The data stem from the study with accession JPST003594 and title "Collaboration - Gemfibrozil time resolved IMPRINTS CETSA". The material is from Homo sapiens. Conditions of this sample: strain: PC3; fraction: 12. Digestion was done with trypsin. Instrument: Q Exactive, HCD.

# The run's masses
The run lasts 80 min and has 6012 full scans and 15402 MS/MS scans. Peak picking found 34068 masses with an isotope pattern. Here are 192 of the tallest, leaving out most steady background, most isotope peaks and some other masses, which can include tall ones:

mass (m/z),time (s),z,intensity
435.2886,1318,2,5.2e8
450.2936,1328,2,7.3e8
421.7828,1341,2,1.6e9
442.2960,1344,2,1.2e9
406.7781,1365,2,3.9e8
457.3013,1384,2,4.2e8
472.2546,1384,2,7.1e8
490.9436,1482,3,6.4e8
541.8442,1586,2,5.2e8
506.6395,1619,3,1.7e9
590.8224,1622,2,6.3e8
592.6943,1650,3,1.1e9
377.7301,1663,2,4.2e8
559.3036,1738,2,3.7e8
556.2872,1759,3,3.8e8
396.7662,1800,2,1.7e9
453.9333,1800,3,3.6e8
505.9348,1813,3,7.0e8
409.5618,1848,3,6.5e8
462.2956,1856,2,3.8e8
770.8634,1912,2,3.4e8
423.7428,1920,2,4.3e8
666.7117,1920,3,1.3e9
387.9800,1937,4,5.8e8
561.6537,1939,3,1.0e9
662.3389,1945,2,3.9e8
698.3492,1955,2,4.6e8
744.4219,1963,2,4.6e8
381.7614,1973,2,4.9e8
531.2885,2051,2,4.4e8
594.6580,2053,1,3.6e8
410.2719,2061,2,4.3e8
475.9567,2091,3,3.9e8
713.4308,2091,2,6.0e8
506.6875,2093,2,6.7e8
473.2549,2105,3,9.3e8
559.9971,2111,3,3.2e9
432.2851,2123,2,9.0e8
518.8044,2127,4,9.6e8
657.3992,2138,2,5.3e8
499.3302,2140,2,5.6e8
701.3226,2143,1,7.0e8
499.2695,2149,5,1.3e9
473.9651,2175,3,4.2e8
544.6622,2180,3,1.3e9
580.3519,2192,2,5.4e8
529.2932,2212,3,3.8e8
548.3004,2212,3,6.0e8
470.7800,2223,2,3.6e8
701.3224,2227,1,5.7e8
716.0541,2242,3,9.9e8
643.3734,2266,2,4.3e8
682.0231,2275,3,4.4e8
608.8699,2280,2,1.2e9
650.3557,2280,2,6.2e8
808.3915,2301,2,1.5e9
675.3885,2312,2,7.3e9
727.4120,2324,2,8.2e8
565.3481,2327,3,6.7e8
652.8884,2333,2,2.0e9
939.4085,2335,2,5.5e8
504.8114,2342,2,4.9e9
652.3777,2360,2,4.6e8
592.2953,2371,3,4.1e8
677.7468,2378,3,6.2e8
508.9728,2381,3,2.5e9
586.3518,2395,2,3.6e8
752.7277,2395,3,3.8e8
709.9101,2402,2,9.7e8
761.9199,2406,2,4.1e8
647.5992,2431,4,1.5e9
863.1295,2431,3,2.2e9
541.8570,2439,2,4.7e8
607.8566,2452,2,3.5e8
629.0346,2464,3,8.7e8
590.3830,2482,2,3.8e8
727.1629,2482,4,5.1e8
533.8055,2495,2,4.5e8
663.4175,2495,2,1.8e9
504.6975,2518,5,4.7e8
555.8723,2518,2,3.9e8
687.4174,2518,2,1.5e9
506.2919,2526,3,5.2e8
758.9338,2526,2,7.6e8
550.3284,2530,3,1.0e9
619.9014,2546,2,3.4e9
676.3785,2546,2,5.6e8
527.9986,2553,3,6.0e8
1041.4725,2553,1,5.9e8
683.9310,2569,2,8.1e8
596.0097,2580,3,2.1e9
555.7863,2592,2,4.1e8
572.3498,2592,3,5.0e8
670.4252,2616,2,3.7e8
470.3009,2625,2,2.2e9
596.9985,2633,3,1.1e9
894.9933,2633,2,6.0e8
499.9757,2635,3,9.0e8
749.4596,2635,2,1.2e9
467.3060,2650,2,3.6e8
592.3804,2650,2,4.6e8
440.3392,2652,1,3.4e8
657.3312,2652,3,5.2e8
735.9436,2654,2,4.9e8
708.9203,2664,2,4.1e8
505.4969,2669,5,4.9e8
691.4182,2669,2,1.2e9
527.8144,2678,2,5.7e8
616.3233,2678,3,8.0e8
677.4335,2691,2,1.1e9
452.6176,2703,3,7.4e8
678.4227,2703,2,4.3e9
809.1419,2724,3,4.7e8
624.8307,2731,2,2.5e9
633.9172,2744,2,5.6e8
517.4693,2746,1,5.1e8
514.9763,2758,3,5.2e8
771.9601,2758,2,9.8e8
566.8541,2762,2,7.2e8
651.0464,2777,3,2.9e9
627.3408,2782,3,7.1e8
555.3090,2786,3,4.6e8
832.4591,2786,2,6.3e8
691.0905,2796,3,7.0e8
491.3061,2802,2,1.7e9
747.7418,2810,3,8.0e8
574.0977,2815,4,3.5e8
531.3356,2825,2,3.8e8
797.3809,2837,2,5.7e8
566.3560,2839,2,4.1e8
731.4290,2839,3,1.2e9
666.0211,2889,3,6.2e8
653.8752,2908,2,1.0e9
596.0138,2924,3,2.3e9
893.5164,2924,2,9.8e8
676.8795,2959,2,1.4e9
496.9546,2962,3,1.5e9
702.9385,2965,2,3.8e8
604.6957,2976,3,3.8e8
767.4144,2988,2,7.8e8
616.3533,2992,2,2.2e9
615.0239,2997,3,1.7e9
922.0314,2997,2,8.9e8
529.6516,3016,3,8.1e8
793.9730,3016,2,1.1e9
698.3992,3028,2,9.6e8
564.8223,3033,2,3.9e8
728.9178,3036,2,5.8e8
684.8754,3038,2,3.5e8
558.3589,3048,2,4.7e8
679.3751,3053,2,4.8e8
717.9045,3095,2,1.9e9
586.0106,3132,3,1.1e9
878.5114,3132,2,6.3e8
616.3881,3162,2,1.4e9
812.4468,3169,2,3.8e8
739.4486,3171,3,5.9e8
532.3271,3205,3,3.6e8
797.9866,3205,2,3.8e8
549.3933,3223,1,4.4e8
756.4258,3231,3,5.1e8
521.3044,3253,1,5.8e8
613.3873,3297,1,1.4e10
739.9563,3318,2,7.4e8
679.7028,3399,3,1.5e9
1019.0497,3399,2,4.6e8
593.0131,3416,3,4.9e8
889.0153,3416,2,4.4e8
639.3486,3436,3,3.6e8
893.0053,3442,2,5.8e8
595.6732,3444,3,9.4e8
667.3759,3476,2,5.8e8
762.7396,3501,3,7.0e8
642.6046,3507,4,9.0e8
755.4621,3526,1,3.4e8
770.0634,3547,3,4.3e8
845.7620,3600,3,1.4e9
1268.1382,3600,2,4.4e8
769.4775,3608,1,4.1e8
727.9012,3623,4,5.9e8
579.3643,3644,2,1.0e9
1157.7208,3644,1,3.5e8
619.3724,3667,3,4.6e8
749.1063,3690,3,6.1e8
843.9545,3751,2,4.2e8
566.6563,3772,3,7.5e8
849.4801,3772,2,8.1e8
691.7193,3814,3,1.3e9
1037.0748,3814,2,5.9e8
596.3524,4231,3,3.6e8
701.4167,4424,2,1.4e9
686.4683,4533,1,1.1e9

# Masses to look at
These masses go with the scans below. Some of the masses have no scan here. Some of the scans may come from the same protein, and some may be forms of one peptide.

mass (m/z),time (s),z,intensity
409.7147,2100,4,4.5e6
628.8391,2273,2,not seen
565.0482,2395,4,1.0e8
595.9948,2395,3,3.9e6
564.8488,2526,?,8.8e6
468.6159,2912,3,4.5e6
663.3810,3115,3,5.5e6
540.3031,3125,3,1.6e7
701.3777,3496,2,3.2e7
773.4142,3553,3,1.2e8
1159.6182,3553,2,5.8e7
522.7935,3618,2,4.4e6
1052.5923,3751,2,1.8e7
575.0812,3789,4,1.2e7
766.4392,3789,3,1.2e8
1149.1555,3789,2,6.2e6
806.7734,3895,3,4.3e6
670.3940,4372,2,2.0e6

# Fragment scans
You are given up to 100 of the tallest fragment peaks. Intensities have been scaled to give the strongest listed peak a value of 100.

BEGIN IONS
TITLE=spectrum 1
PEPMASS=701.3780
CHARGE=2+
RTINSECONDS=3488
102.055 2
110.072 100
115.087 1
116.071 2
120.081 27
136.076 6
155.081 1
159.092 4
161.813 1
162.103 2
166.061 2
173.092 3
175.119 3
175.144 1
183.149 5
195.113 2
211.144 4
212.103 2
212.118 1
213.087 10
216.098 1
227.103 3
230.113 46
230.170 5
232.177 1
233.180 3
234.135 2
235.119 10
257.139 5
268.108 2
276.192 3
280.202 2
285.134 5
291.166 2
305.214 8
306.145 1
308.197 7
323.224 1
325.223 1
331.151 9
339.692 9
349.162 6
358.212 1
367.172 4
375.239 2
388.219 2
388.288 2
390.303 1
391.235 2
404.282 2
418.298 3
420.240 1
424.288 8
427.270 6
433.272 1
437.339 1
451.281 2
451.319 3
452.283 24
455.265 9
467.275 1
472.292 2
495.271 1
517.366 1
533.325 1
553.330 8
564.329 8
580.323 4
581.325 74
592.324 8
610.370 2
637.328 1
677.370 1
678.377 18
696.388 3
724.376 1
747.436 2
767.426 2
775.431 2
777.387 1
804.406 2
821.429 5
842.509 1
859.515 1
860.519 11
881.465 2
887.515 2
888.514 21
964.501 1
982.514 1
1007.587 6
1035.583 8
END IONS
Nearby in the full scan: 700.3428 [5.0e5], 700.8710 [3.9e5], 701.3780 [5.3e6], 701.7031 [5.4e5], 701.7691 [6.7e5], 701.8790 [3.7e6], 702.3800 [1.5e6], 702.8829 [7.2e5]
Assigned peaks: 102.06 -> immonium E | 110.07 -> immonium H | 120.08 -> immonium F | 183.15 -> internal PL-CO | 195.11 -> internal PP | 211.14 -> internal PL | 212.10 -> y(2)-H2O | 213.09 -> y(2)-NH3 | 227.10 -> internal EP | 230.11 -> y(2) | 235.12 -> internal HP | 257.14 -> internal FH-CO | 285.13 -> internal FH | 305.21 -> tag ion | 308.20 -> internal PPL | 349.16 -> y(3)-H2O | 358.21 -> internal PLF | 367.17 -> y(3) | 424.29 -> a(1) | 452.28 -> b(1) | 455.27 -> internal PPLF | 495.27 -> internal PLFH | 553.33 -> a(2) | 581.33 -> b(2) | 592.32 -> internal PPLFH | 678.38 -> b(3) | 724.38 -> y(6) | 747.44 -> a(4) | 775.43 -> b(4) | 804.41 -> y(7)-NH3 | 821.43 -> y(7) | 860.52 -> a(5) | 888.51 -> b(5) | 1007.59 -> a(6) | 1035.58 -> b(6)
Matches:
  (+304.21)-FEPPLFHPN - 99%
Protein: SUMO-conjugating enzyme UBC9 (UBE2I, P63279)

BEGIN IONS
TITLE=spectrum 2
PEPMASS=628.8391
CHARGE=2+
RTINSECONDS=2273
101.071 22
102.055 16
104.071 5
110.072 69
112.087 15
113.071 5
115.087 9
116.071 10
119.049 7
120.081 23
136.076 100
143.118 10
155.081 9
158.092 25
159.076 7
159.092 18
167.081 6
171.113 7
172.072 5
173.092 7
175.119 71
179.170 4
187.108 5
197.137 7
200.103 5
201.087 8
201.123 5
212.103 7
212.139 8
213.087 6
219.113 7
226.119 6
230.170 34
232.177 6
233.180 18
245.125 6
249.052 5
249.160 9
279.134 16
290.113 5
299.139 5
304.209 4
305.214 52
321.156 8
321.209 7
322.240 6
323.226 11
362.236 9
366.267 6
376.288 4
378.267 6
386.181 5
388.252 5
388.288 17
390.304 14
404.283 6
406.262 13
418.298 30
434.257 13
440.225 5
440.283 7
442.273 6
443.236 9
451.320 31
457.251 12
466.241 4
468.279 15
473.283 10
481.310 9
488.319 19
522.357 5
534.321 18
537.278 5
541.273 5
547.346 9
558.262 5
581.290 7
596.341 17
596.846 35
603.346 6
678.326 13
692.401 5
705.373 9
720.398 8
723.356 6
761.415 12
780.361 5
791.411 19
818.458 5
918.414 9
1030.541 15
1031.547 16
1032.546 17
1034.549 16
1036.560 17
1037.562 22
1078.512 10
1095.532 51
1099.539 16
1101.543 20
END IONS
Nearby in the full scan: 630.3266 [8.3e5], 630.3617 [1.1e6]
Assigned peaks: 101.07 -> immonium Q | 112.09 -> immonium R-NH3 | 136.08 -> immonium Y | 158.09 -> y(1)-NH3 | 159.09 -> immonium W | 175.12 -> y(1) | 305.21 -> tag ion | 321.16 -> y(2)-NH3 | 378.27 -> a(1) | 386.18 -> internal QWA | 406.26 -> b(1) | 466.24 -> y(3) | 534.32 -> b(2) | 537.28 -> y(4) | 692.40 -> a(3) | 720.40 -> b(3) | 723.36 -> y(5)
Matches:
  (+304.21)-TQWAQYR - 90%
Protein: Rab GTPase-binding effector protein 1 (RABEP1, Q15276)

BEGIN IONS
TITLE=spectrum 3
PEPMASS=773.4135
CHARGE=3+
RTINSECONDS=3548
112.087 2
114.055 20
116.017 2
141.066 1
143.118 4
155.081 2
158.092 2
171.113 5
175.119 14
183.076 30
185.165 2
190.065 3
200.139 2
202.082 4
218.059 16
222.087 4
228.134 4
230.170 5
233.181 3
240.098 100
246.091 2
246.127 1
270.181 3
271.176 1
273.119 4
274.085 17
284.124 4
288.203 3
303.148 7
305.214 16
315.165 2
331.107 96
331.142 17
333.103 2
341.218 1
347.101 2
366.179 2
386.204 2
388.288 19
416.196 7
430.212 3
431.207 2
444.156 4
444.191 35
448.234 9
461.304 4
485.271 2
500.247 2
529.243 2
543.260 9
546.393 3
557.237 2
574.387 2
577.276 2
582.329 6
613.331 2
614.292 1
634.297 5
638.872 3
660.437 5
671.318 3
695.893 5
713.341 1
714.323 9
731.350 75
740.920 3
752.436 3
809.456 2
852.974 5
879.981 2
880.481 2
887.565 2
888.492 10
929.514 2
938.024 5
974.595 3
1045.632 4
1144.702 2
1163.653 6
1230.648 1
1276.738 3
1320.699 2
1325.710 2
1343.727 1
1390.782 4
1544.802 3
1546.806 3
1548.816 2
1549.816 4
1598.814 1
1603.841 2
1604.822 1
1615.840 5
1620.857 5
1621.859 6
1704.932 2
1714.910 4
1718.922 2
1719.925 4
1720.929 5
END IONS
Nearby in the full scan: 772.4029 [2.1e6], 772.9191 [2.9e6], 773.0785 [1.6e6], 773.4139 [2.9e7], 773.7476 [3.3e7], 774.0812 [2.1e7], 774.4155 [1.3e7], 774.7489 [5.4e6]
Assigned peaks: 112.09 -> immonium R-NH3 | 114.06 -> b(1) | 143.12 -> internal GL-CO | 155.08 -> internal PG | 158.09 -> y(1)-NH3 | 171.11 -> internal GL | 175.12 -> y(1) | 190.07 -> internal C(+57.02)G-CO | 200.14 -> internal NL-CO | 202.08 -> internal SN | 218.06 -> internal C(+57.02)G | 228.13 -> internal NL | 246.09 -> a(2) | 270.18 -> internal GLV | 271.18 -> y(2)-NH3 | 273.12 -> internal ASN | 274.09 -> b(2) | 284.12 -> internal PGE | 288.20 -> y(2) | 305.21 -> tag ion | 315.17 -> internal SNL | 331.11 -> b(3) | 331.14 -> internal C(+57.02)GL | 341.22 -> internal LNL | 347.10 -> internal GEC(+57.02) | 366.18 -> y(6)²⁺ | 386.20 -> internal ASNL | 416.20 -> a(4) | 430.21 -> internal C(+57.02)GLV | 431.21 -> y(3)-NH3 | 444.16 -> internal PGEC(+57.02) | 444.19 -> b(4) | 448.23 -> y(3) | 543.26 -> b(5) | 546.39 -> internal LK(+304.21) | 557.24 -> internal PGEC(+57.02)L | 577.28 -> y(4) | 582.33 -> y(7)²⁺ | 614.29 -> b(6) | 634.30 -> y(5) | 638.87 -> y(8)²⁺ | 660.44 -> internal NLK(+304.21) | 695.89 -> y(9)²⁺ | 713.34 -> y(6)-H2O | 714.32 -> y(6)-NH3 | 731.35 -> y(6) | 752.44 -> y(10)²⁺ | 809.46 -> y(11)²⁺ | 852.97 -> y(12)²⁺ | 879.98 -> y(13)-NH3²⁺ | 880.48 -> y(13)-NH3²⁺ 13C | 888.49 -> y(13)²⁺ | 929.51 -> y(14)-NH3²⁺ | 938.02 -> y(14)²⁺ | 1163.65 -> y(7) | 1276.74 -> y(8) | 1390.78 -> y(9) | 1704.93 -> y(12)
Matches:
  (+42.01)-AC(+57.02)GLVASNLNLK(+304.21)PGEC(+57.02)LR - 99%
Protein: Galectin-1 (LGALS1, P09382)

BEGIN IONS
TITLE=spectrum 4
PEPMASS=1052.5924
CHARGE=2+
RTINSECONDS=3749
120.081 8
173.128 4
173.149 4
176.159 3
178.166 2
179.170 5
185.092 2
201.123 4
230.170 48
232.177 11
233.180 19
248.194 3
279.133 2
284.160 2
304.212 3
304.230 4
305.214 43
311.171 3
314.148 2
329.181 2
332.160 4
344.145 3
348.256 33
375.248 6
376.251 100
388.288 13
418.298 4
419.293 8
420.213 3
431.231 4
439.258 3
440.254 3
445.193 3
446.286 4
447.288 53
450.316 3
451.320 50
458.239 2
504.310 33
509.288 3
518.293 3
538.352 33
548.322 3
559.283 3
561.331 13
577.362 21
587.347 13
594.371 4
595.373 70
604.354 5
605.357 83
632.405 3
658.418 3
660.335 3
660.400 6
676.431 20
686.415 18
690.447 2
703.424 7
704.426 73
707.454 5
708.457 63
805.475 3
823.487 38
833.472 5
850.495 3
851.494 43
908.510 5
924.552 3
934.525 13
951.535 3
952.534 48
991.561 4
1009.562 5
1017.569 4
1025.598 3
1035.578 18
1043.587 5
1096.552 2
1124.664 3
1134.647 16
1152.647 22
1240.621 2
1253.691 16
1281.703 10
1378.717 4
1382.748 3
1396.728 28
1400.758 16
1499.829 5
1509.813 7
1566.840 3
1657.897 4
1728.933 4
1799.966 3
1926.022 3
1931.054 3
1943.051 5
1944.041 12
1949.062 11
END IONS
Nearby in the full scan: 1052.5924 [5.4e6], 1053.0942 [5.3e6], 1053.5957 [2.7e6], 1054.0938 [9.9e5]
Assigned peaks: no ion series assigned
Matches: none found

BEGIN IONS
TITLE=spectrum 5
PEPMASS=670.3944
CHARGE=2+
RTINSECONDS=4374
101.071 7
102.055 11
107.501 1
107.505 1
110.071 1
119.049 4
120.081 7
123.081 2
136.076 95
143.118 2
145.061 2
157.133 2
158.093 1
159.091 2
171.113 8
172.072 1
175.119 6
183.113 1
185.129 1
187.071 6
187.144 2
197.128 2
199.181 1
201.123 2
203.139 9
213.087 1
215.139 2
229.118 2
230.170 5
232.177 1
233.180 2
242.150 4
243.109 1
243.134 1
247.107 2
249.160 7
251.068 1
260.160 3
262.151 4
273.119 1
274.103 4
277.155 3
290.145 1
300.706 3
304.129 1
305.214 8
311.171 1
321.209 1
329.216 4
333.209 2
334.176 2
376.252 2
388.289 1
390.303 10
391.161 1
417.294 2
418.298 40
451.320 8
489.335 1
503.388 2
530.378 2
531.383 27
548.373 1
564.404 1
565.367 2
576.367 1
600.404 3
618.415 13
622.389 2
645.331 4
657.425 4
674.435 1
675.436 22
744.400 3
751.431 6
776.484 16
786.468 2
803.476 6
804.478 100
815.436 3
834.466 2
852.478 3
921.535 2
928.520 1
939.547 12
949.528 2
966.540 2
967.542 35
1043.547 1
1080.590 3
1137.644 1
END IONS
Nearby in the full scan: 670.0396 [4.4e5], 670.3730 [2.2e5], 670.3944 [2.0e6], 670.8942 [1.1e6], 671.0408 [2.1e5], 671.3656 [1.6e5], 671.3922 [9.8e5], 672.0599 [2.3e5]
Assigned peaks: 102.06 -> immonium E | 136.08 -> immonium Y | 143.12 -> internal IG-CO | 145.06 -> internal SG | 171.11 -> internal IG | 183.11 -> internal IS-H2O | 185.13 -> y(2)-H2O | 187.07 -> internal GE | 201.12 -> internal IS | 203.14 -> y(2) | 242.15 -> y(3)-H2O | 249.16 -> internal YI-CO | 260.16 -> y(3) | 274.10 -> internal SGE | 277.16 -> internal YI | 305.21 -> tag ion | 334.18 -> internal YIG | 390.30 -> a(1) | 418.30 -> b(1) | 503.39 -> a(2) | 531.38 -> b(2) | 600.40 -> b(3)-H2O | 618.42 -> b(3) | 657.43 -> b(4)-H2O | 675.44 -> b(4) | 776.48 -> a(5) | 786.47 -> b(5)-H2O | 804.48 -> b(5) | 939.55 -> a(6) | 949.53 -> b(6)-H2O | 967.54 -> b(6) | 1137.64 -> b(8)
Matches:
  (+304.21)-LISGEYIGAL - 99%
Protein: Isovaleryl-CoA dehydrogenase, mitochondrial (IVD, P26440)

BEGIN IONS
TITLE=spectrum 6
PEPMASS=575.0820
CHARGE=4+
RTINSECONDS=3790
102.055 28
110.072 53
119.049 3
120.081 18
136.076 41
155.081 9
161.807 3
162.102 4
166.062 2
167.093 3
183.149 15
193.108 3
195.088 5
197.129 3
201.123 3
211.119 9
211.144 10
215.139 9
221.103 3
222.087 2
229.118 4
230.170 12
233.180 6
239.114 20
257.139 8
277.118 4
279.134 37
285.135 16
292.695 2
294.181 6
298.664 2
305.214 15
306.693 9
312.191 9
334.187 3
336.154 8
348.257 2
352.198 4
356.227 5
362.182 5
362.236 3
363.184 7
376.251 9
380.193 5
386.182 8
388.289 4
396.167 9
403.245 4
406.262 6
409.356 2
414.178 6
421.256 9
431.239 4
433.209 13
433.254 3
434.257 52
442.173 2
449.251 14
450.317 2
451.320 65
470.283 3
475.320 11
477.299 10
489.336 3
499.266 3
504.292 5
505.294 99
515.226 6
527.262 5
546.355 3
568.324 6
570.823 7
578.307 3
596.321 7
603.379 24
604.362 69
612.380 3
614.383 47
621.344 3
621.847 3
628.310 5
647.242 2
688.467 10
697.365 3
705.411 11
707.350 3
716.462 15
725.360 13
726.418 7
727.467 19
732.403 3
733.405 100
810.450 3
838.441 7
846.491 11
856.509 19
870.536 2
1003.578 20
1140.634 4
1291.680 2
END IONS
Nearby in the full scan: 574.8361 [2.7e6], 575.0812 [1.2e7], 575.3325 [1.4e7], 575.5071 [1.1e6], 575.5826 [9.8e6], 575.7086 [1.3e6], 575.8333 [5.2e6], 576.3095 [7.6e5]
Assigned peaks: 102.06 -> immonium E | 110.07 -> immonium H | 120.08 -> immonium F | 136.08 -> immonium Y | 183.15 -> internal LP-CO | 197.13 -> internal LT-H2O | 201.12 -> internal VE-CO | 211.12 -> internal TH-CO | 211.14 -> internal LP | 215.14 -> internal LT | 221.10 -> internal TH-H2O | 229.12 -> internal VE | 239.11 -> internal TH | 257.14 -> internal HF-CO | 277.12 -> internal FE | 285.14 -> internal HF | 294.18 -> internal PLT-H2O | 305.21 -> tag ion | 312.19 -> internal PLT | 334.19 -> internal LTH-H2O | 352.20 -> internal LTH | 386.18 -> internal THF | 396.17 -> internal HFE-H2O | 406.26 -> a(1) | 414.18 -> internal HFE | 434.26 -> b(1) | 449.25 -> internal PLTH | 451.32 -> y(1) | 477.30 -> a(2) | 499.27 -> internal LTHF | 505.29 -> b(2) | 515.23 -> internal THFE | 527.26 -> internal HFEL | 570.82 -> y(6)²⁺ | 596.32 -> internal PLTHF | 604.36 -> b(3) | 614.38 -> y(2) | 621.34 -> y(7)²⁺ | 621.85 -> y(7)²⁺ 13C | 705.41 -> a(4) | 725.36 -> internal PLTHFE | 726.42 -> y(9)²⁺ | 727.47 -> y(3) | 733.41 -> b(4) | 846.49 -> b(5) | 856.51 -> y(4) | 1003.58 -> y(5) | 1140.63 -> y(6)
Matches:
  (+304.21)-EAVELPLTHFELYK(+304.21) - 99%
Protein: 26S proteasome regulatory subunit 6B (PSMC4, P43686)

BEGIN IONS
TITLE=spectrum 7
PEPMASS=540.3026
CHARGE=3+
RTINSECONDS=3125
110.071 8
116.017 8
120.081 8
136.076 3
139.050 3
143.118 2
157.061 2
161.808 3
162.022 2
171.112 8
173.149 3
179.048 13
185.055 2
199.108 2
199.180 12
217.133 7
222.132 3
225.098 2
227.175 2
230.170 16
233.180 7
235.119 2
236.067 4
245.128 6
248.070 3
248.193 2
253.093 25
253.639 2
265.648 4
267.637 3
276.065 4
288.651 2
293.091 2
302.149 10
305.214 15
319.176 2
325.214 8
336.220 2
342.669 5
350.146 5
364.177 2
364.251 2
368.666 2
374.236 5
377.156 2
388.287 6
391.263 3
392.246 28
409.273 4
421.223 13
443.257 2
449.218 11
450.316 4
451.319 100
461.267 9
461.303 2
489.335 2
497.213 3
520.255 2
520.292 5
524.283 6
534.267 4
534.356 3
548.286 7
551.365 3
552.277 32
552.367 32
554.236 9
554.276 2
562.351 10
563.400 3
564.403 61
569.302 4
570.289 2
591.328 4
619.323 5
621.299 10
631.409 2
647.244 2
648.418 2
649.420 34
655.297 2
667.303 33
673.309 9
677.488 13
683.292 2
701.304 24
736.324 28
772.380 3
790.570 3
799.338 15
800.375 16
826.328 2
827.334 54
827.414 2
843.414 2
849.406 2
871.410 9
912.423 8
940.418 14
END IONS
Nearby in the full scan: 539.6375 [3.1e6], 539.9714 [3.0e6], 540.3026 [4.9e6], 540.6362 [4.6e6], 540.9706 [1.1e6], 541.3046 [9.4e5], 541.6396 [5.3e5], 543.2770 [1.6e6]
Assigned peaks: 110.07 -> immonium H | 120.08 -> immonium F | 225.10 -> a(2) | 253.09 -> b(2) | 302.15 -> internal PFG | 305.21 -> tag ion | 325.21 -> y(3)²⁺ | 350.15 -> b(3) | 449.22 -> internal PFGF | 451.32 -> y(1) | 497.21 -> b(4) | 534.27 -> b(10)²⁺ | 534.36 -> y(2)-H2O | 548.29 -> internal PFGFV | 552.37 -> y(2) | 554.24 -> b(5) | 619.32 -> internal PFGFVA | 631.41 -> y(3)-H2O | 649.42 -> y(3) | 673.31 -> a(6) | 683.29 -> b(6)-H2O | 701.30 -> b(6) | 772.38 -> a(7) | 800.38 -> b(7) | 843.41 -> a(8) | 871.41 -> b(8)
Matches:
  DHPFGFVAVPTK(+304.21) - 99%
Protein: SUMO-conjugating enzyme UBC9 (UBE2I, P63279)

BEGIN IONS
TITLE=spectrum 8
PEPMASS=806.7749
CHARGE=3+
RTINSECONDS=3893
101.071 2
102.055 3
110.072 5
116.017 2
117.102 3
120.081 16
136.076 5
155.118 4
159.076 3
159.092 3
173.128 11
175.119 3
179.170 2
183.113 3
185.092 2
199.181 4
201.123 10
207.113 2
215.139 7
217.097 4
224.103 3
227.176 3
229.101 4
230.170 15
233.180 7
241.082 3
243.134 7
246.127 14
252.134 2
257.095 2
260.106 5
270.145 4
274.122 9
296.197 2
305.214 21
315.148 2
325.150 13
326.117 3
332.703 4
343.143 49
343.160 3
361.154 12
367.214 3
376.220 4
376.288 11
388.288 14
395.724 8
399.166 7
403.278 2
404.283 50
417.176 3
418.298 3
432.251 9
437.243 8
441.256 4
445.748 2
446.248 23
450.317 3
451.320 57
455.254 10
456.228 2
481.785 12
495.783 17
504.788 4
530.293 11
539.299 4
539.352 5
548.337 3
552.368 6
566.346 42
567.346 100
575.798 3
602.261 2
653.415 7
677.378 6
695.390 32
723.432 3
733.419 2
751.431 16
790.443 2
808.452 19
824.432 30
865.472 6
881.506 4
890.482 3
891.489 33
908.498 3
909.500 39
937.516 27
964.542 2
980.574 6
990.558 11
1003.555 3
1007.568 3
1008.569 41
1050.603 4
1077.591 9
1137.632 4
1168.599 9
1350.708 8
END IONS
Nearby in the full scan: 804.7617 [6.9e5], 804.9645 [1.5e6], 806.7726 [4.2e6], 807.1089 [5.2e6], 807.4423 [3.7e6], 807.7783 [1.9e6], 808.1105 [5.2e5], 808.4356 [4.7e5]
Assigned peaks: 102.06 -> immonium E | 136.08 -> immonium Y | 159.08 -> internal GT | 173.13 -> internal TV-CO | 183.11 -> internal TV-H2O | 185.09 -> internal PS | 199.18 -> internal IL-CO | 201.12 -> internal TV | 215.14 -> internal LE-CO | 227.18 -> internal IL | 243.13 -> internal LE | 246.13 -> internal C(+57.02)L-CO | 260.11 -> internal VC(+57.02) | 274.12 -> internal C(+57.02)L | 305.21 -> tag ion | 343.14 -> internal TVC(+57.02)-H2O | 343.16 -> internal PSGT | 361.15 -> internal TVC(+57.02) | 376.29 -> a(1) | 404.28 -> b(1) | 451.32 -> y(1) | 539.35 -> a(2) | 548.34 -> y(2)-H2O | 566.35 -> y(2) | 567.35 -> b(2) | 602.26 -> internal PSGTVC(+57.02) | 677.38 -> y(3)-H2O | 695.39 -> y(3) | 723.43 -> a(4) | 733.42 -> b(4)-H2O | 751.43 -> b(4) | 790.44 -> b(5)-H2O | 808.45 -> b(5) | 824.43 -> y(4) | 881.51 -> a(6) | 891.49 -> b(6)-H2O | 909.50 -> b(6) | 937.52 -> y(5) | 980.57 -> a(7) | 990.56 -> b(7)-H2O | 1008.57 -> b(7) | 1050.60 -> y(6) | 1137.63 -> y(7) | 1168.60 -> b(8) | 1350.71 -> b(10)-H2O
Matches:
  (+304.21)-VYPSGTVC(+57.02)LSILEEDK(+304.21) - 99%
Protein: SUMO-conjugating enzyme UBC9 (UBE2I, P63279)

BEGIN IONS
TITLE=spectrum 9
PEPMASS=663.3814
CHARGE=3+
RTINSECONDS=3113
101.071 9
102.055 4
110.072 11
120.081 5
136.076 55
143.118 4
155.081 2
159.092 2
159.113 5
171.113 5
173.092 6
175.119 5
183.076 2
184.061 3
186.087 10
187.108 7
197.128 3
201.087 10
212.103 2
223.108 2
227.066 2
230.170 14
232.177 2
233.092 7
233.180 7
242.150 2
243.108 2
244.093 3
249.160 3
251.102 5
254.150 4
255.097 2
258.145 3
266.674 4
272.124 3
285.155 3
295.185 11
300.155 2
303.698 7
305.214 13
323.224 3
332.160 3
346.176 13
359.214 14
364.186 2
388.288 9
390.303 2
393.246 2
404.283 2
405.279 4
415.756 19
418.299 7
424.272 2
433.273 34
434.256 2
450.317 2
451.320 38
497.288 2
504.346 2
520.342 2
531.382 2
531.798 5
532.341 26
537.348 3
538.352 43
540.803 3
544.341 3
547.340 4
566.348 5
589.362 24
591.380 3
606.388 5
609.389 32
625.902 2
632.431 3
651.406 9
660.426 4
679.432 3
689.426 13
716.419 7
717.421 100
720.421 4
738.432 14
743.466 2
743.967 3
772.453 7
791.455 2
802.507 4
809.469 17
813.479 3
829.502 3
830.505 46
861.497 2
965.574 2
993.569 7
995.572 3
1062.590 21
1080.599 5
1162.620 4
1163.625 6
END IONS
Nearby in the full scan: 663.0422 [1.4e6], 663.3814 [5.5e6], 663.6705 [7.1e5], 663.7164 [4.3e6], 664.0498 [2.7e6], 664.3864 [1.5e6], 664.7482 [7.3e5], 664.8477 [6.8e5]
Assigned peaks: 101.07 -> immonium Q | 102.06 -> immonium E | 136.08 -> immonium Y | 143.12 -> internal VA-CO | 159.11 -> internal SV-CO | 171.11 -> internal VA | 173.09 -> internal AE-CO | 183.08 -> internal AE-H2O | 186.09 -> internal GQ | 187.11 -> internal SV | 201.09 -> internal AE | 223.11 -> internal YS-CO | 233.09 -> internal YS-H2O | 242.15 -> internal QL | 251.10 -> internal YS | 258.15 -> internal SVA | 272.12 -> internal AEA | 285.16 -> internal VGQ | 300.16 -> internal VAE | 305.21 -> tag ion | 346.18 -> internal LYS-H2O | 364.19 -> internal LYS | 405.28 -> a(1) | 433.27 -> b(1) | 451.32 -> y(1) | 504.35 -> a(2) | 520.34 -> y(2)-H2O | 532.34 -> b(2) | 538.35 -> y(2) | 589.36 -> b(3) | 591.38 -> y(3)-H2O | 609.39 -> y(3) | 689.43 -> a(4) | 717.42 -> b(4) | 720.42 -> y(4)-H2O | 738.43 -> y(4) | 791.46 -> y(5)-H2O | 802.51 -> a(5) | 809.47 -> y(5) | 813.48 -> b(5)-NH3 | 830.51 -> b(5) | 965.57 -> a(6) | 993.57 -> b(6) | 995.57 -> y(7) | 1062.59 -> b(7)-H2O | 1080.60 -> b(7)
Matches:
  (+304.21)-QVGQLYSVAEASK(+304.21) - 99%
Protein: Phosphatidylinositol transfer protein beta isoform (PITPNB, P48739) (or a close relative)

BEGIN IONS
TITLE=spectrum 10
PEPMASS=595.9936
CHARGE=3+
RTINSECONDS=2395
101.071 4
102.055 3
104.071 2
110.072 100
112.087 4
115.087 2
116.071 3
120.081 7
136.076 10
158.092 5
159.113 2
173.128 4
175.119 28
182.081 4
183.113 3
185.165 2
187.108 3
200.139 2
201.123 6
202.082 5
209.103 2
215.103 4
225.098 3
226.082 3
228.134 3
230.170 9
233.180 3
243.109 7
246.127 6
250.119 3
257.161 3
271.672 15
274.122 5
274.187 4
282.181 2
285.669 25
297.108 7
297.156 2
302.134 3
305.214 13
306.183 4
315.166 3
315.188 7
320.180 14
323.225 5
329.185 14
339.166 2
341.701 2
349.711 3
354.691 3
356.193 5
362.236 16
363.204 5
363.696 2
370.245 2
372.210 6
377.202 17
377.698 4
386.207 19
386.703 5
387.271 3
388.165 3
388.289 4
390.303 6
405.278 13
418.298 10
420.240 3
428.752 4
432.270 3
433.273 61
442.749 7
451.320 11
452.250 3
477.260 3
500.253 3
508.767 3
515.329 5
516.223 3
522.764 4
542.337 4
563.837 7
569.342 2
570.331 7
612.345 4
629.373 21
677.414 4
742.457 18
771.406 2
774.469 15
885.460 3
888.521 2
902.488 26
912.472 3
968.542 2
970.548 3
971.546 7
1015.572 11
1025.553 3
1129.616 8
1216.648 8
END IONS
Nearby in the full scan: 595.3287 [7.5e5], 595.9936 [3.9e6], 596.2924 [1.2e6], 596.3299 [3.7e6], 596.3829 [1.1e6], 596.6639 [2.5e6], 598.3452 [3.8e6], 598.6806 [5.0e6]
Assigned peaks: 101.07 -> immonium Q | 110.07 -> immonium H | 112.09 -> immonium R-NH3 | 158.09 -> y(1)-NH3 | 175.12 -> y(1) | 200.14 -> internal NL-CO | 202.08 -> internal SN | 209.10 -> internal AH | 225.10 -> internal HS | 228.13 -> internal NL | 243.11 -> internal NQ | 246.13 -> internal LC(+57.02)-CO | 257.16 -> y(2)-NH3 | 274.12 -> internal LC(+57.02) | 274.19 -> y(2) | 285.67 -> b(3)²⁺ | 297.16 -> internal SNL-H2O | 305.21 -> tag ion | 315.17 -> internal SNL | 315.19 -> y(5)²⁺ | 320.18 -> b(4)-H2O²⁺ | 329.19 -> b(4)²⁺ | 356.19 -> internal INQ | 362.24 -> b(1) | 370.25 -> y(3)-NH3 | 377.20 -> b(5)-H2O²⁺ | 377.70 -> b(5)-NH3²⁺ | 386.21 -> b(5)²⁺ | 387.27 -> y(3) | 388.17 -> internal NLC(+57.02) | 405.28 -> a(2) | 433.27 -> b(2) | 442.75 -> b(6)²⁺ | 515.33 -> y(4) | 516.22 -> internal C(+57.02)INQ | 522.76 -> b(7)²⁺ | 542.34 -> a(3) | 570.33 -> b(3) | 612.35 -> y(5)-NH3 | 629.37 -> y(5) | 742.46 -> y(6) | 771.41 -> b(5) | 885.46 -> y(7)-NH3 | 902.49 -> y(7) | 1015.57 -> y(8) | 1129.62 -> y(9) | 1216.65 -> y(10)
Matches:
  (+304.21)-GAHSNLC(+57.02)INQLVR - 99%
Protein: Isovaleryl-CoA dehydrogenase, mitochondrial (IVD, P26440)

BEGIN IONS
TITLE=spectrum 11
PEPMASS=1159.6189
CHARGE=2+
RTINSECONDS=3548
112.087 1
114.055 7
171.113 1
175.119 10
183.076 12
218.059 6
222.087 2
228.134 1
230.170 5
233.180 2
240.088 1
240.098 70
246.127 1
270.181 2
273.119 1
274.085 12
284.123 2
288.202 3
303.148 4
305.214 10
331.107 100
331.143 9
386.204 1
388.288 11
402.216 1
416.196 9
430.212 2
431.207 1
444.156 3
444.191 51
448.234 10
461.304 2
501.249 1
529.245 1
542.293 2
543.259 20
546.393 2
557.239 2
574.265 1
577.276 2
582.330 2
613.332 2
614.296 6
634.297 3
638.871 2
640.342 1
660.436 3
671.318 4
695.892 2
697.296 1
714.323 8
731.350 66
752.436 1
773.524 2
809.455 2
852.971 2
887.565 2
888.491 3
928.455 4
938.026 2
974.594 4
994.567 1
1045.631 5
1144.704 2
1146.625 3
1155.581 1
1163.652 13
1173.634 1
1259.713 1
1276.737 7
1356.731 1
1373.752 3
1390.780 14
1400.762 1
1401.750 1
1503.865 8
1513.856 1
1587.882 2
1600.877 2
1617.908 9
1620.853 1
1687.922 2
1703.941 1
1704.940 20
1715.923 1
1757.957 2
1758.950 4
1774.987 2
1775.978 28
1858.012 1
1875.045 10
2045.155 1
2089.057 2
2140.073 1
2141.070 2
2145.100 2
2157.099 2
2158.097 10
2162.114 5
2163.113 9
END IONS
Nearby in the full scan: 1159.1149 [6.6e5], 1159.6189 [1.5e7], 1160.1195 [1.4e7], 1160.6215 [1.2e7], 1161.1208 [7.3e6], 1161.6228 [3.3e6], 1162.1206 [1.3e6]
The same neutral mass as scan 3, at another charge and at about the same time. Recurring here: that scan's y(9), y(9)²⁺, y(10)²⁺, y(11)²⁺, y(12), y(12)²⁺, y(13)²⁺ and y(14)²⁺.
Assigned peaks: 112.09 -> immonium R-NH3 | 114.06 -> b(1) | 171.11 -> internal GL | 175.12 -> y(1) | 218.06 -> internal C(+57.02)G | 228.13 -> internal NL | 270.18 -> internal GLV | 273.12 -> internal ASN | 274.09 -> b(2) | 284.12 -> internal PGE | 288.20 -> y(2) | 305.21 -> tag ion | 331.11 -> b(3) | 331.14 -> internal C(+57.02)GL | 386.20 -> internal ASNL | 416.20 -> a(4) | 430.21 -> internal C(+57.02)GLV | 431.21 -> y(3)-NH3 | 444.16 -> internal PGEC(+57.02) | 444.19 -> b(4) | 448.23 -> y(3) | 543.26 -> b(5) | 546.39 -> internal LK(+304.21) | 557.24 -> internal PGEC(+57.02)L | 577.28 -> y(4) | 614.30 -> b(6) | 634.30 -> y(5) | 660.44 -> internal NLK(+304.21) | 695.89 -> y(9)²⁺ | 714.32 -> y(6)-NH3 | 731.35 -> y(6) | 752.44 -> y(10)²⁺ | 773.52 -> internal LNLK(+304.21) | 809.46 -> y(11)²⁺ | 852.97 -> y(12)²⁺ | 888.49 -> y(13)²⁺ | 928.46 -> b(9) | 938.03 -> y(14)²⁺ | 994.57 -> y(15)²⁺ | 1146.63 -> y(7)-NH3 | 1155.58 -> b(11) | 1163.65 -> y(7) | 1259.71 -> y(8)-NH3 | 1276.74 -> y(8) | 1373.75 -> y(9)-NH3 | 1390.78 -> y(9) | 1503.87 -> y(10) | 1587.88 -> b(12) | 1600.88 -> y(11)-NH3 | 1617.91 -> y(11) | 1687.92 -> y(12)-NH3 | 1704.94 -> y(12) | 1757.96 -> y(13)-H2O | 1758.95 -> y(13)-NH3 | 1775.98 -> y(13) | 1858.01 -> y(14)-NH3 | 1875.05 -> y(14) | 2045.16 -> y(16)
Matches:
  (+42.01)-AC(+57.02)GLVASNLNLK(+304.21)PGEC(+57.02)LR - 99%
Protein: Galectin-1 (LGALS1, P09382)

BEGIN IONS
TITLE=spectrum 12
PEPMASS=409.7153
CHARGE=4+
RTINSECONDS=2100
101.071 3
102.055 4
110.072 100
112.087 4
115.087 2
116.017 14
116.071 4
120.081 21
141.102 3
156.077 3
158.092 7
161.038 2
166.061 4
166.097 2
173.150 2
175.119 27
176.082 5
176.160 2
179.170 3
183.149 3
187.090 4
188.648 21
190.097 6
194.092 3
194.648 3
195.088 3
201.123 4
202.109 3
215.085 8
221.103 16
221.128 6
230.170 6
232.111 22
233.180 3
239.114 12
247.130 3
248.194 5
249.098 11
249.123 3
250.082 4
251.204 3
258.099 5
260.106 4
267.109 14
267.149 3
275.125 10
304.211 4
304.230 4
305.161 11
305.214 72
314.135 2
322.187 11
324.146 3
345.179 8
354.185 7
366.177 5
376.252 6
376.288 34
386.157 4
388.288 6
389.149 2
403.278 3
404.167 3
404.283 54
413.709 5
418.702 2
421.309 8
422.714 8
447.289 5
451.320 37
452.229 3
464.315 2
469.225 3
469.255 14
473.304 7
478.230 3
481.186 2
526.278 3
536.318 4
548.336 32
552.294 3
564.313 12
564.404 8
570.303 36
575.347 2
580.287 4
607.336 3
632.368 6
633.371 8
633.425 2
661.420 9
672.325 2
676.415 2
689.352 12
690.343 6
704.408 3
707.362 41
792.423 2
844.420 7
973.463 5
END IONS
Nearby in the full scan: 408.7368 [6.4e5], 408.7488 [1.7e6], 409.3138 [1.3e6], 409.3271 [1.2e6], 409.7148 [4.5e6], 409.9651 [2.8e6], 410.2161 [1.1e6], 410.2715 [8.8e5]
Assigned peaks: 102.06 -> immonium E | 110.07 -> immonium H | 112.09 -> immonium R-NH3 | 120.08 -> immonium F | 158.09 -> y(1)-NH3 | 175.12 -> y(1) | 221.10 -> internal HT-H2O | 221.13 -> internal TF-CO | 232.11 -> internal C(+57.02)V-CO | 239.11 -> internal HT | 247.13 -> internal HH-CO | 249.10 -> internal EH-H2O | 249.12 -> internal TF | 260.11 -> internal C(+57.02)V | 267.11 -> internal EH | 275.13 -> internal HH | 305.16 -> y(2)-NH3 | 305.21 -> tag ion | 322.19 -> y(2) | 345.18 -> y(5)-H2O²⁺ | 354.19 -> y(5)²⁺ | 366.18 -> internal VEH | 376.29 -> a(1) | 386.16 -> internal EHH-H2O | 389.15 -> internal C(+57.02)VE | 404.17 -> internal EHH | 404.28 -> b(1) | 413.71 -> y(6)-H2O²⁺ | 422.71 -> y(6)²⁺ | 452.23 -> y(3)-NH3 | 469.26 -> y(3) | 478.23 -> y(7)-H2O²⁺ | 536.32 -> a(2) | 552.29 -> y(4)-H2O | 564.31 -> b(2) | 570.30 -> y(4) | 689.35 -> y(5)-H2O | 707.36 -> y(5) | 792.42 -> b(4) | 844.42 -> y(6) | 973.46 -> y(7)
Matches:
  (+304.21)-VC(+57.02)VEHHTFFR - 99%
Protein: Band 4.1-like protein 3 (EPB41L3, Q9Y2J2) (or a close relative)

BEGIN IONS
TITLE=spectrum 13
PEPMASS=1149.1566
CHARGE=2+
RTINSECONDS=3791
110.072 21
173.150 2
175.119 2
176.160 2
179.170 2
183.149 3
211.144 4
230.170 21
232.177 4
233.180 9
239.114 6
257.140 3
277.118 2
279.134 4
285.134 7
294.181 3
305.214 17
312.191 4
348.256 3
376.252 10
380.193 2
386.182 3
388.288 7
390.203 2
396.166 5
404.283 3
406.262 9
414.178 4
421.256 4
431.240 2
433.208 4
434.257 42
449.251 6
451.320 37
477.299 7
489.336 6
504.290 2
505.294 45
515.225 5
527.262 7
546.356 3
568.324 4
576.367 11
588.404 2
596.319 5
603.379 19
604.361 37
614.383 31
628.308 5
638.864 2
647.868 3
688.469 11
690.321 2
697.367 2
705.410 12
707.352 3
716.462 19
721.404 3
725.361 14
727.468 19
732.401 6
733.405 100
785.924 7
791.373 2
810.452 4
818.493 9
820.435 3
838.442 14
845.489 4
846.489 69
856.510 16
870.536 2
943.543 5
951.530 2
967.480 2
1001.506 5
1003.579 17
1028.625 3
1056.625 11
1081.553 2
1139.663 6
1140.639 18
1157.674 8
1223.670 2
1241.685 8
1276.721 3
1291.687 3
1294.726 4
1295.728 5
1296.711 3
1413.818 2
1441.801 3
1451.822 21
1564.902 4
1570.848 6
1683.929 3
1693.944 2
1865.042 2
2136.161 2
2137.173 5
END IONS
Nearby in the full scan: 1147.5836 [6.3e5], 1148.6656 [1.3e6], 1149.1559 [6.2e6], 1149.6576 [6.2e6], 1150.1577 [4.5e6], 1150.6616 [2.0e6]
The same neutral mass as scan 6, in a different charge state and at about the same time. The peaks in common include that scan's b(4), b(5), y(1), y(2), y(3), y(4), y(5) and y(6).
Assigned peaks: 110.07 -> immonium H | 183.15 -> internal LP-CO | 211.14 -> internal LP | 239.11 -> internal TH | 257.14 -> internal HF-CO | 277.12 -> internal FE | 285.13 -> internal HF | 294.18 -> internal PLT-H2O | 305.21 -> tag ion | 312.19 -> internal PLT | 386.18 -> internal THF | 390.20 -> internal FEL | 396.17 -> internal HFE-H2O | 406.26 -> a(1) | 414.18 -> internal HFE | 434.26 -> b(1) | 449.25 -> internal PLTH | 451.32 -> y(1) | 477.30 -> a(2) | 505.29 -> b(2) | 515.23 -> internal THFE | 527.26 -> internal HFEL | 576.37 -> a(3) | 596.32 -> internal PLTHF | 604.36 -> b(3) | 614.38 -> y(2) | 638.86 -> b(9)-H2O²⁺ | 647.87 -> b(9)²⁺ | 705.41 -> a(4) | 721.40 -> b(10)²⁺ | 725.36 -> internal PLTHFE | 727.47 -> y(3) | 733.41 -> b(4) | 785.92 -> b(11)²⁺ | 818.49 -> a(5) | 846.49 -> b(5) | 856.51 -> y(4) | 943.54 -> b(6) | 1003.58 -> y(5) | 1028.63 -> a(7) | 1056.63 -> b(7) | 1139.66 -> b(8)-H2O | 1140.64 -> y(6) | 1157.67 -> b(8) | 1223.67 -> y(7)-H2O | 1241.69 -> y(7) | 1276.72 -> b(9)-H2O | 1294.73 -> b(9) | 1295.73 -> b(9) 13C | 1441.80 -> b(10) | 1451.82 -> y(9) | 1564.90 -> y(10) | 1570.85 -> b(11) | 1683.93 -> b(12) | 1693.94 -> y(11)
Matches:
  (+304.21)-EAVELPLTHFELYK(+304.21) - 99%
Protein: 26S proteasome regulatory subunit 6B (PSMC4, P43686)

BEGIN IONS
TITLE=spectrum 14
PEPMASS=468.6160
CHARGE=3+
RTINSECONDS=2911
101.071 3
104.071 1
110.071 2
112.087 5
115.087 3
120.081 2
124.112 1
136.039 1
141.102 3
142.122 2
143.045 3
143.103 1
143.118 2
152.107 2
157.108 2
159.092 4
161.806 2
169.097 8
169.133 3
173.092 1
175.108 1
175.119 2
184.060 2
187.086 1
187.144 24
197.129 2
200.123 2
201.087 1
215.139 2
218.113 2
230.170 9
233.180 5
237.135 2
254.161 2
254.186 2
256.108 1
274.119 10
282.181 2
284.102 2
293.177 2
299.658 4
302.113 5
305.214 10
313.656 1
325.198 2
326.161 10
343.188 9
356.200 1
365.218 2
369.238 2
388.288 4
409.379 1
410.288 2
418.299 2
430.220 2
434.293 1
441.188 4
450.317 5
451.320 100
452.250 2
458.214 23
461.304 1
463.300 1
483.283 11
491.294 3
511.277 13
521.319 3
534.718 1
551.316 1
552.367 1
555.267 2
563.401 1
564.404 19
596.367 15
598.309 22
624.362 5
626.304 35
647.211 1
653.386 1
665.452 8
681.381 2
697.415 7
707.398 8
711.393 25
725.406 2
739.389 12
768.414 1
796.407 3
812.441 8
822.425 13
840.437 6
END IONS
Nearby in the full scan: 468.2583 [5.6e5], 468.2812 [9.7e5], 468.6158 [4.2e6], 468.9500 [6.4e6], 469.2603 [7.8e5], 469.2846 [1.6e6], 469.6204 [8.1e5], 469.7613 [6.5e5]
Assigned peaks: 112.09 -> immonium R-NH3 | 141.10 -> internal PA-CO | 159.09 -> immonium W | 169.10 -> internal PA | 187.14 -> internal IT-CO | 197.13 -> internal IT-H2O | 215.14 -> internal IT | 254.16 -> internal RP | 274.12 -> a(2) | 282.18 -> internal PAI | 284.10 -> b(2)-H2O | 302.11 -> b(2) | 305.21 -> tag ion | 313.66 -> b(5)²⁺ | 325.20 -> internal RPA | 343.19 -> internal WR | 430.22 -> a(3) | 434.29 -> y(1)-NH3 | 441.19 -> b(3)-NH3 | 451.32 -> y(1) | 458.21 -> b(3) | 511.28 -> internal WRPA | 555.27 -> b(4) | 564.40 -> y(2) | 598.31 -> a(5) | 626.30 -> b(5) | 665.45 -> y(3) | 711.39 -> a(6) | 739.39 -> b(6) | 812.44 -> a(7) | 822.43 -> b(7)-H2O | 840.44 -> b(7)
Matches:
  DWRPAITIK(+304.21) - 99%
Protein: SUMO-conjugating enzyme UBC9 (UBE2I, P63279)

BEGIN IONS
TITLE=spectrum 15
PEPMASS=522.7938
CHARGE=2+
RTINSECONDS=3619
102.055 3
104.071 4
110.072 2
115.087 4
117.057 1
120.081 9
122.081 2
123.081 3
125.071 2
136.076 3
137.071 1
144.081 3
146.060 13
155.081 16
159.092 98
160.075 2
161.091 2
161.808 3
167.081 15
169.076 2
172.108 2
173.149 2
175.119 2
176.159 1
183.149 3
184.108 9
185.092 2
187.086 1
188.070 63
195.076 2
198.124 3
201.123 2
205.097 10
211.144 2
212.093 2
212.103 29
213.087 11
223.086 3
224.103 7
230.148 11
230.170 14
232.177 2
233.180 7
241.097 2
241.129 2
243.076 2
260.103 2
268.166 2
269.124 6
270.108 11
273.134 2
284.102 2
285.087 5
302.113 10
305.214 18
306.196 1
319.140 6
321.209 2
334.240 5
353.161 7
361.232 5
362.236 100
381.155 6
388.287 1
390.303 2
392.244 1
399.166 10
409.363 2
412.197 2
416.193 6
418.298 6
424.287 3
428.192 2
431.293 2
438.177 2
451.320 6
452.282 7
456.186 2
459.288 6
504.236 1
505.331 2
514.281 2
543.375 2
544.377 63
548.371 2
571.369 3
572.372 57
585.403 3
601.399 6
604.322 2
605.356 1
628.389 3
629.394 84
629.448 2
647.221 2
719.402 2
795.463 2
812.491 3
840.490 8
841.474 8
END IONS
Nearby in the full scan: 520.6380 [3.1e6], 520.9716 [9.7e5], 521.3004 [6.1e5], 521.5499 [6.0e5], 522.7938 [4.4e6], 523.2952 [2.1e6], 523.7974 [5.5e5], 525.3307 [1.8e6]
Assigned peaks: 155.08 -> internal GP | 159.09 -> immonium W | 183.15 -> internal PL-CO | 184.11 -> internal PN-CO | 187.09 -> y(1)-H2O | 205.10 -> y(1) | 211.14 -> internal PL | 212.10 -> internal PN | 268.17 -> internal PLG | 269.12 -> internal GPN | 302.11 -> y(2)-NH3 | 305.21 -> tag ion | 319.14 -> y(2) | 334.24 -> a(1) | 362.24 -> b(1) | 399.17 -> y(3)-NH3 | 416.19 -> y(3) | 431.29 -> a(2) | 456.19 -> y(4)-NH3 | 459.29 -> b(2) | 514.28 -> prec-NH3²⁺ | 544.38 -> a(3) | 572.37 -> b(3) | 601.40 -> a(4) | 629.39 -> b(4) | 812.49 -> a(6) | 840.49 -> b(6)
Matches:
  (+304.21)-GPLGPNW - 98%
Protein: Phosphatidylinositol transfer protein beta isoform (PITPNB, P48739) (or a close relative)

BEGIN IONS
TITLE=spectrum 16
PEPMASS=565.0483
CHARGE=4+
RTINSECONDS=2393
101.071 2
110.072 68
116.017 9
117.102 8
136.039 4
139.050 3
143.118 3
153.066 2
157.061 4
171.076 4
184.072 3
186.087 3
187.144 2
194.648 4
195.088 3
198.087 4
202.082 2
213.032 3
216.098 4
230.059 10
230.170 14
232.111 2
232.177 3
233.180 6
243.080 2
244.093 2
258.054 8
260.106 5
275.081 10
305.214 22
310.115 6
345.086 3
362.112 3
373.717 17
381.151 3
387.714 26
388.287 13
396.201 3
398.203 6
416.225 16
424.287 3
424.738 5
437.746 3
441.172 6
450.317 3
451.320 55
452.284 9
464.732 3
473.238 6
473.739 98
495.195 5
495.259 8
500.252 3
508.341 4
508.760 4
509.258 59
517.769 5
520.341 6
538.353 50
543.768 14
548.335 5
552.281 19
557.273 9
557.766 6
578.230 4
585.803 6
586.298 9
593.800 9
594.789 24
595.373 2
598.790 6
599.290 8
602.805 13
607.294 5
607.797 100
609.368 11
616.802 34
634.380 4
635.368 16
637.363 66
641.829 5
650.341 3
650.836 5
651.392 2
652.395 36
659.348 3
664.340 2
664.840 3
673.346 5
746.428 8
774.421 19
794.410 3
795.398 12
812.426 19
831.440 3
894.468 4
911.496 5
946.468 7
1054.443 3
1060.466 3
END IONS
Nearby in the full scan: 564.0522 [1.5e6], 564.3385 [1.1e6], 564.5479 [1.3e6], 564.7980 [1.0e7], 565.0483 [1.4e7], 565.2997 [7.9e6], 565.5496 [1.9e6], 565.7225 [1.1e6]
Assigned peaks: 110.07 -> immonium H | 184.07 -> internal NS-H2O | 186.09 -> internal NA | 195.09 -> internal HG | 198.09 -> internal NT-H2O | 202.08 -> internal NS | 216.10 -> internal NT | 232.11 -> internal VC(+57.02)-CO | 244.09 -> internal GDA | 260.11 -> internal VC(+57.02) | 275.08 -> internal C(+57.02)N | 305.21 -> tag ion | 310.12 -> internal HGD | 362.11 -> internal C(+57.02)NS | 381.15 -> internal AHGD | 387.71 -> b(4)²⁺ | 398.20 -> y(4)-NH3²⁺ | 416.23 -> b(5)²⁺ | 424.29 -> a(1) | 451.32 -> y(1) | 452.28 -> b(1) | 464.73 -> b(6)-H2O²⁺ | 473.74 -> b(6)²⁺ | 500.25 -> b(7)-H2O²⁺ | 509.26 -> b(7)²⁺ | 520.34 -> y(2)-H2O | 538.35 -> y(2) | 557.27 -> b(8)-H2O²⁺ | 557.77 -> b(8)-NH3²⁺ | 607.80 -> b(9)-H2O²⁺ | 609.37 -> a(3) | 616.80 -> b(9)²⁺ | 634.38 -> y(3)-H2O | 635.37 -> y(3)-NH3 | 637.36 -> b(3) | 652.40 -> y(3) | 664.34 -> b(10)-H2O²⁺ | 664.84 -> b(10)-H2O²⁺ 13C | 673.35 -> b(10)²⁺ | 746.43 -> a(4) | 774.42 -> b(4) | 794.41 -> y(4)-H2O | 795.40 -> y(4)-NH3 | 812.43 -> y(4) | 831.44 -> b(5) | 894.47 -> y(5)-NH3 | 911.50 -> y(5) | 946.47 -> b(6)
Matches:
  (+304.21)-FNAHGDANTIVC(+57.02)NSK(+304.21) picked at isotope +1 - 99%
Protein: Galectin-1 (LGALS1, P09382)

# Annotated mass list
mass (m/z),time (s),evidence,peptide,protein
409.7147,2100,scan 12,(+304.21)-VC(+57.02)VEHHTFFR,EPB41L3 (or a close relative)
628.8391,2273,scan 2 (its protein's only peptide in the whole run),(+304.21)-TQWAQYR,RABEP1 (rests on one peptide)
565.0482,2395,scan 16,(+304.21)-FNAHGDANTIVC(+57.02)NSK(+304.21) picked at isotope +1,LGALS1
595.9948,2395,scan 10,(+304.21)-GAHSNLC(+57.02)INQLVR,IVD
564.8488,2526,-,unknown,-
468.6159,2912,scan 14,DWRPAITIK(+304.21),UBE2I
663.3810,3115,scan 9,(+304.21)-QVGQLYSVAEASK(+304.21),PITPNB (or a close relative)
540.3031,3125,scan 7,DHPFGFVAVPTK(+304.21),UBE2I
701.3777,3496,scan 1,(+304.21)-FEPPLFHPN,UBE2I
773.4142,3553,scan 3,(+42.01)-AC(+57.02)GLVASNLNLK(+304.21)PGEC(+57.02)LR,LGALS1
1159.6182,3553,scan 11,(+42.01)-AC(+57.02)GLVASNLNLK(+304.21)PGEC(+57.02)LR,LGALS1
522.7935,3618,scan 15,(+304.21)-GPLGPNW,PITPNB (or a close relative)
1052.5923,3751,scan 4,unknown,-
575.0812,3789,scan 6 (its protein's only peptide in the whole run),(+304.21)-EAVELPLTHFELYK(+304.21),PSMC4 (rests on one peptide)
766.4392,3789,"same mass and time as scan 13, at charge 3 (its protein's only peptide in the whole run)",(+304.21)-EAVELPLTHFELYK(+304.21),PSMC4 (rests on one peptide)
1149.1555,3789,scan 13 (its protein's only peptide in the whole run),(+304.21)-EAVELPLTHFELYK(+304.21),PSMC4 (rests on one peptide)
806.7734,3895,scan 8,(+304.21)-VYPSGTVC(+57.02)LSILEEDK(+304.21),UBE2I
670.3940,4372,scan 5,(+304.21)-LISGEYIGAL,IVD

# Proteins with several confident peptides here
- Scans 1, 7, 8 and 14: 4 peptides of SUMO-conjugating enzyme UBC9 (UBE2I, P63279). These scans cover residues 19-30 and 77-110 of its 158 residues.
- Scans 3, 11 and 16: 2 peptides of Galectin-1 (LGALS1, P09382). These scans cover residues 2-19 and 50-64 of its 135 residues.
- Scans 5 and 10: 2 peptides of Isovaleryl-CoA dehydrogenase, mitochondrial (IVD, P26440). These scans cover residues 130-142 and 156-165 of its 426 residues.
- Scans 9 and 15: 2 peptides of Phosphatidylinositol transfer protein beta isoform (PITPNB, P48739). These scans cover residues 19-31 and 171-177 of its 271 residues. Each could also come from a close relative.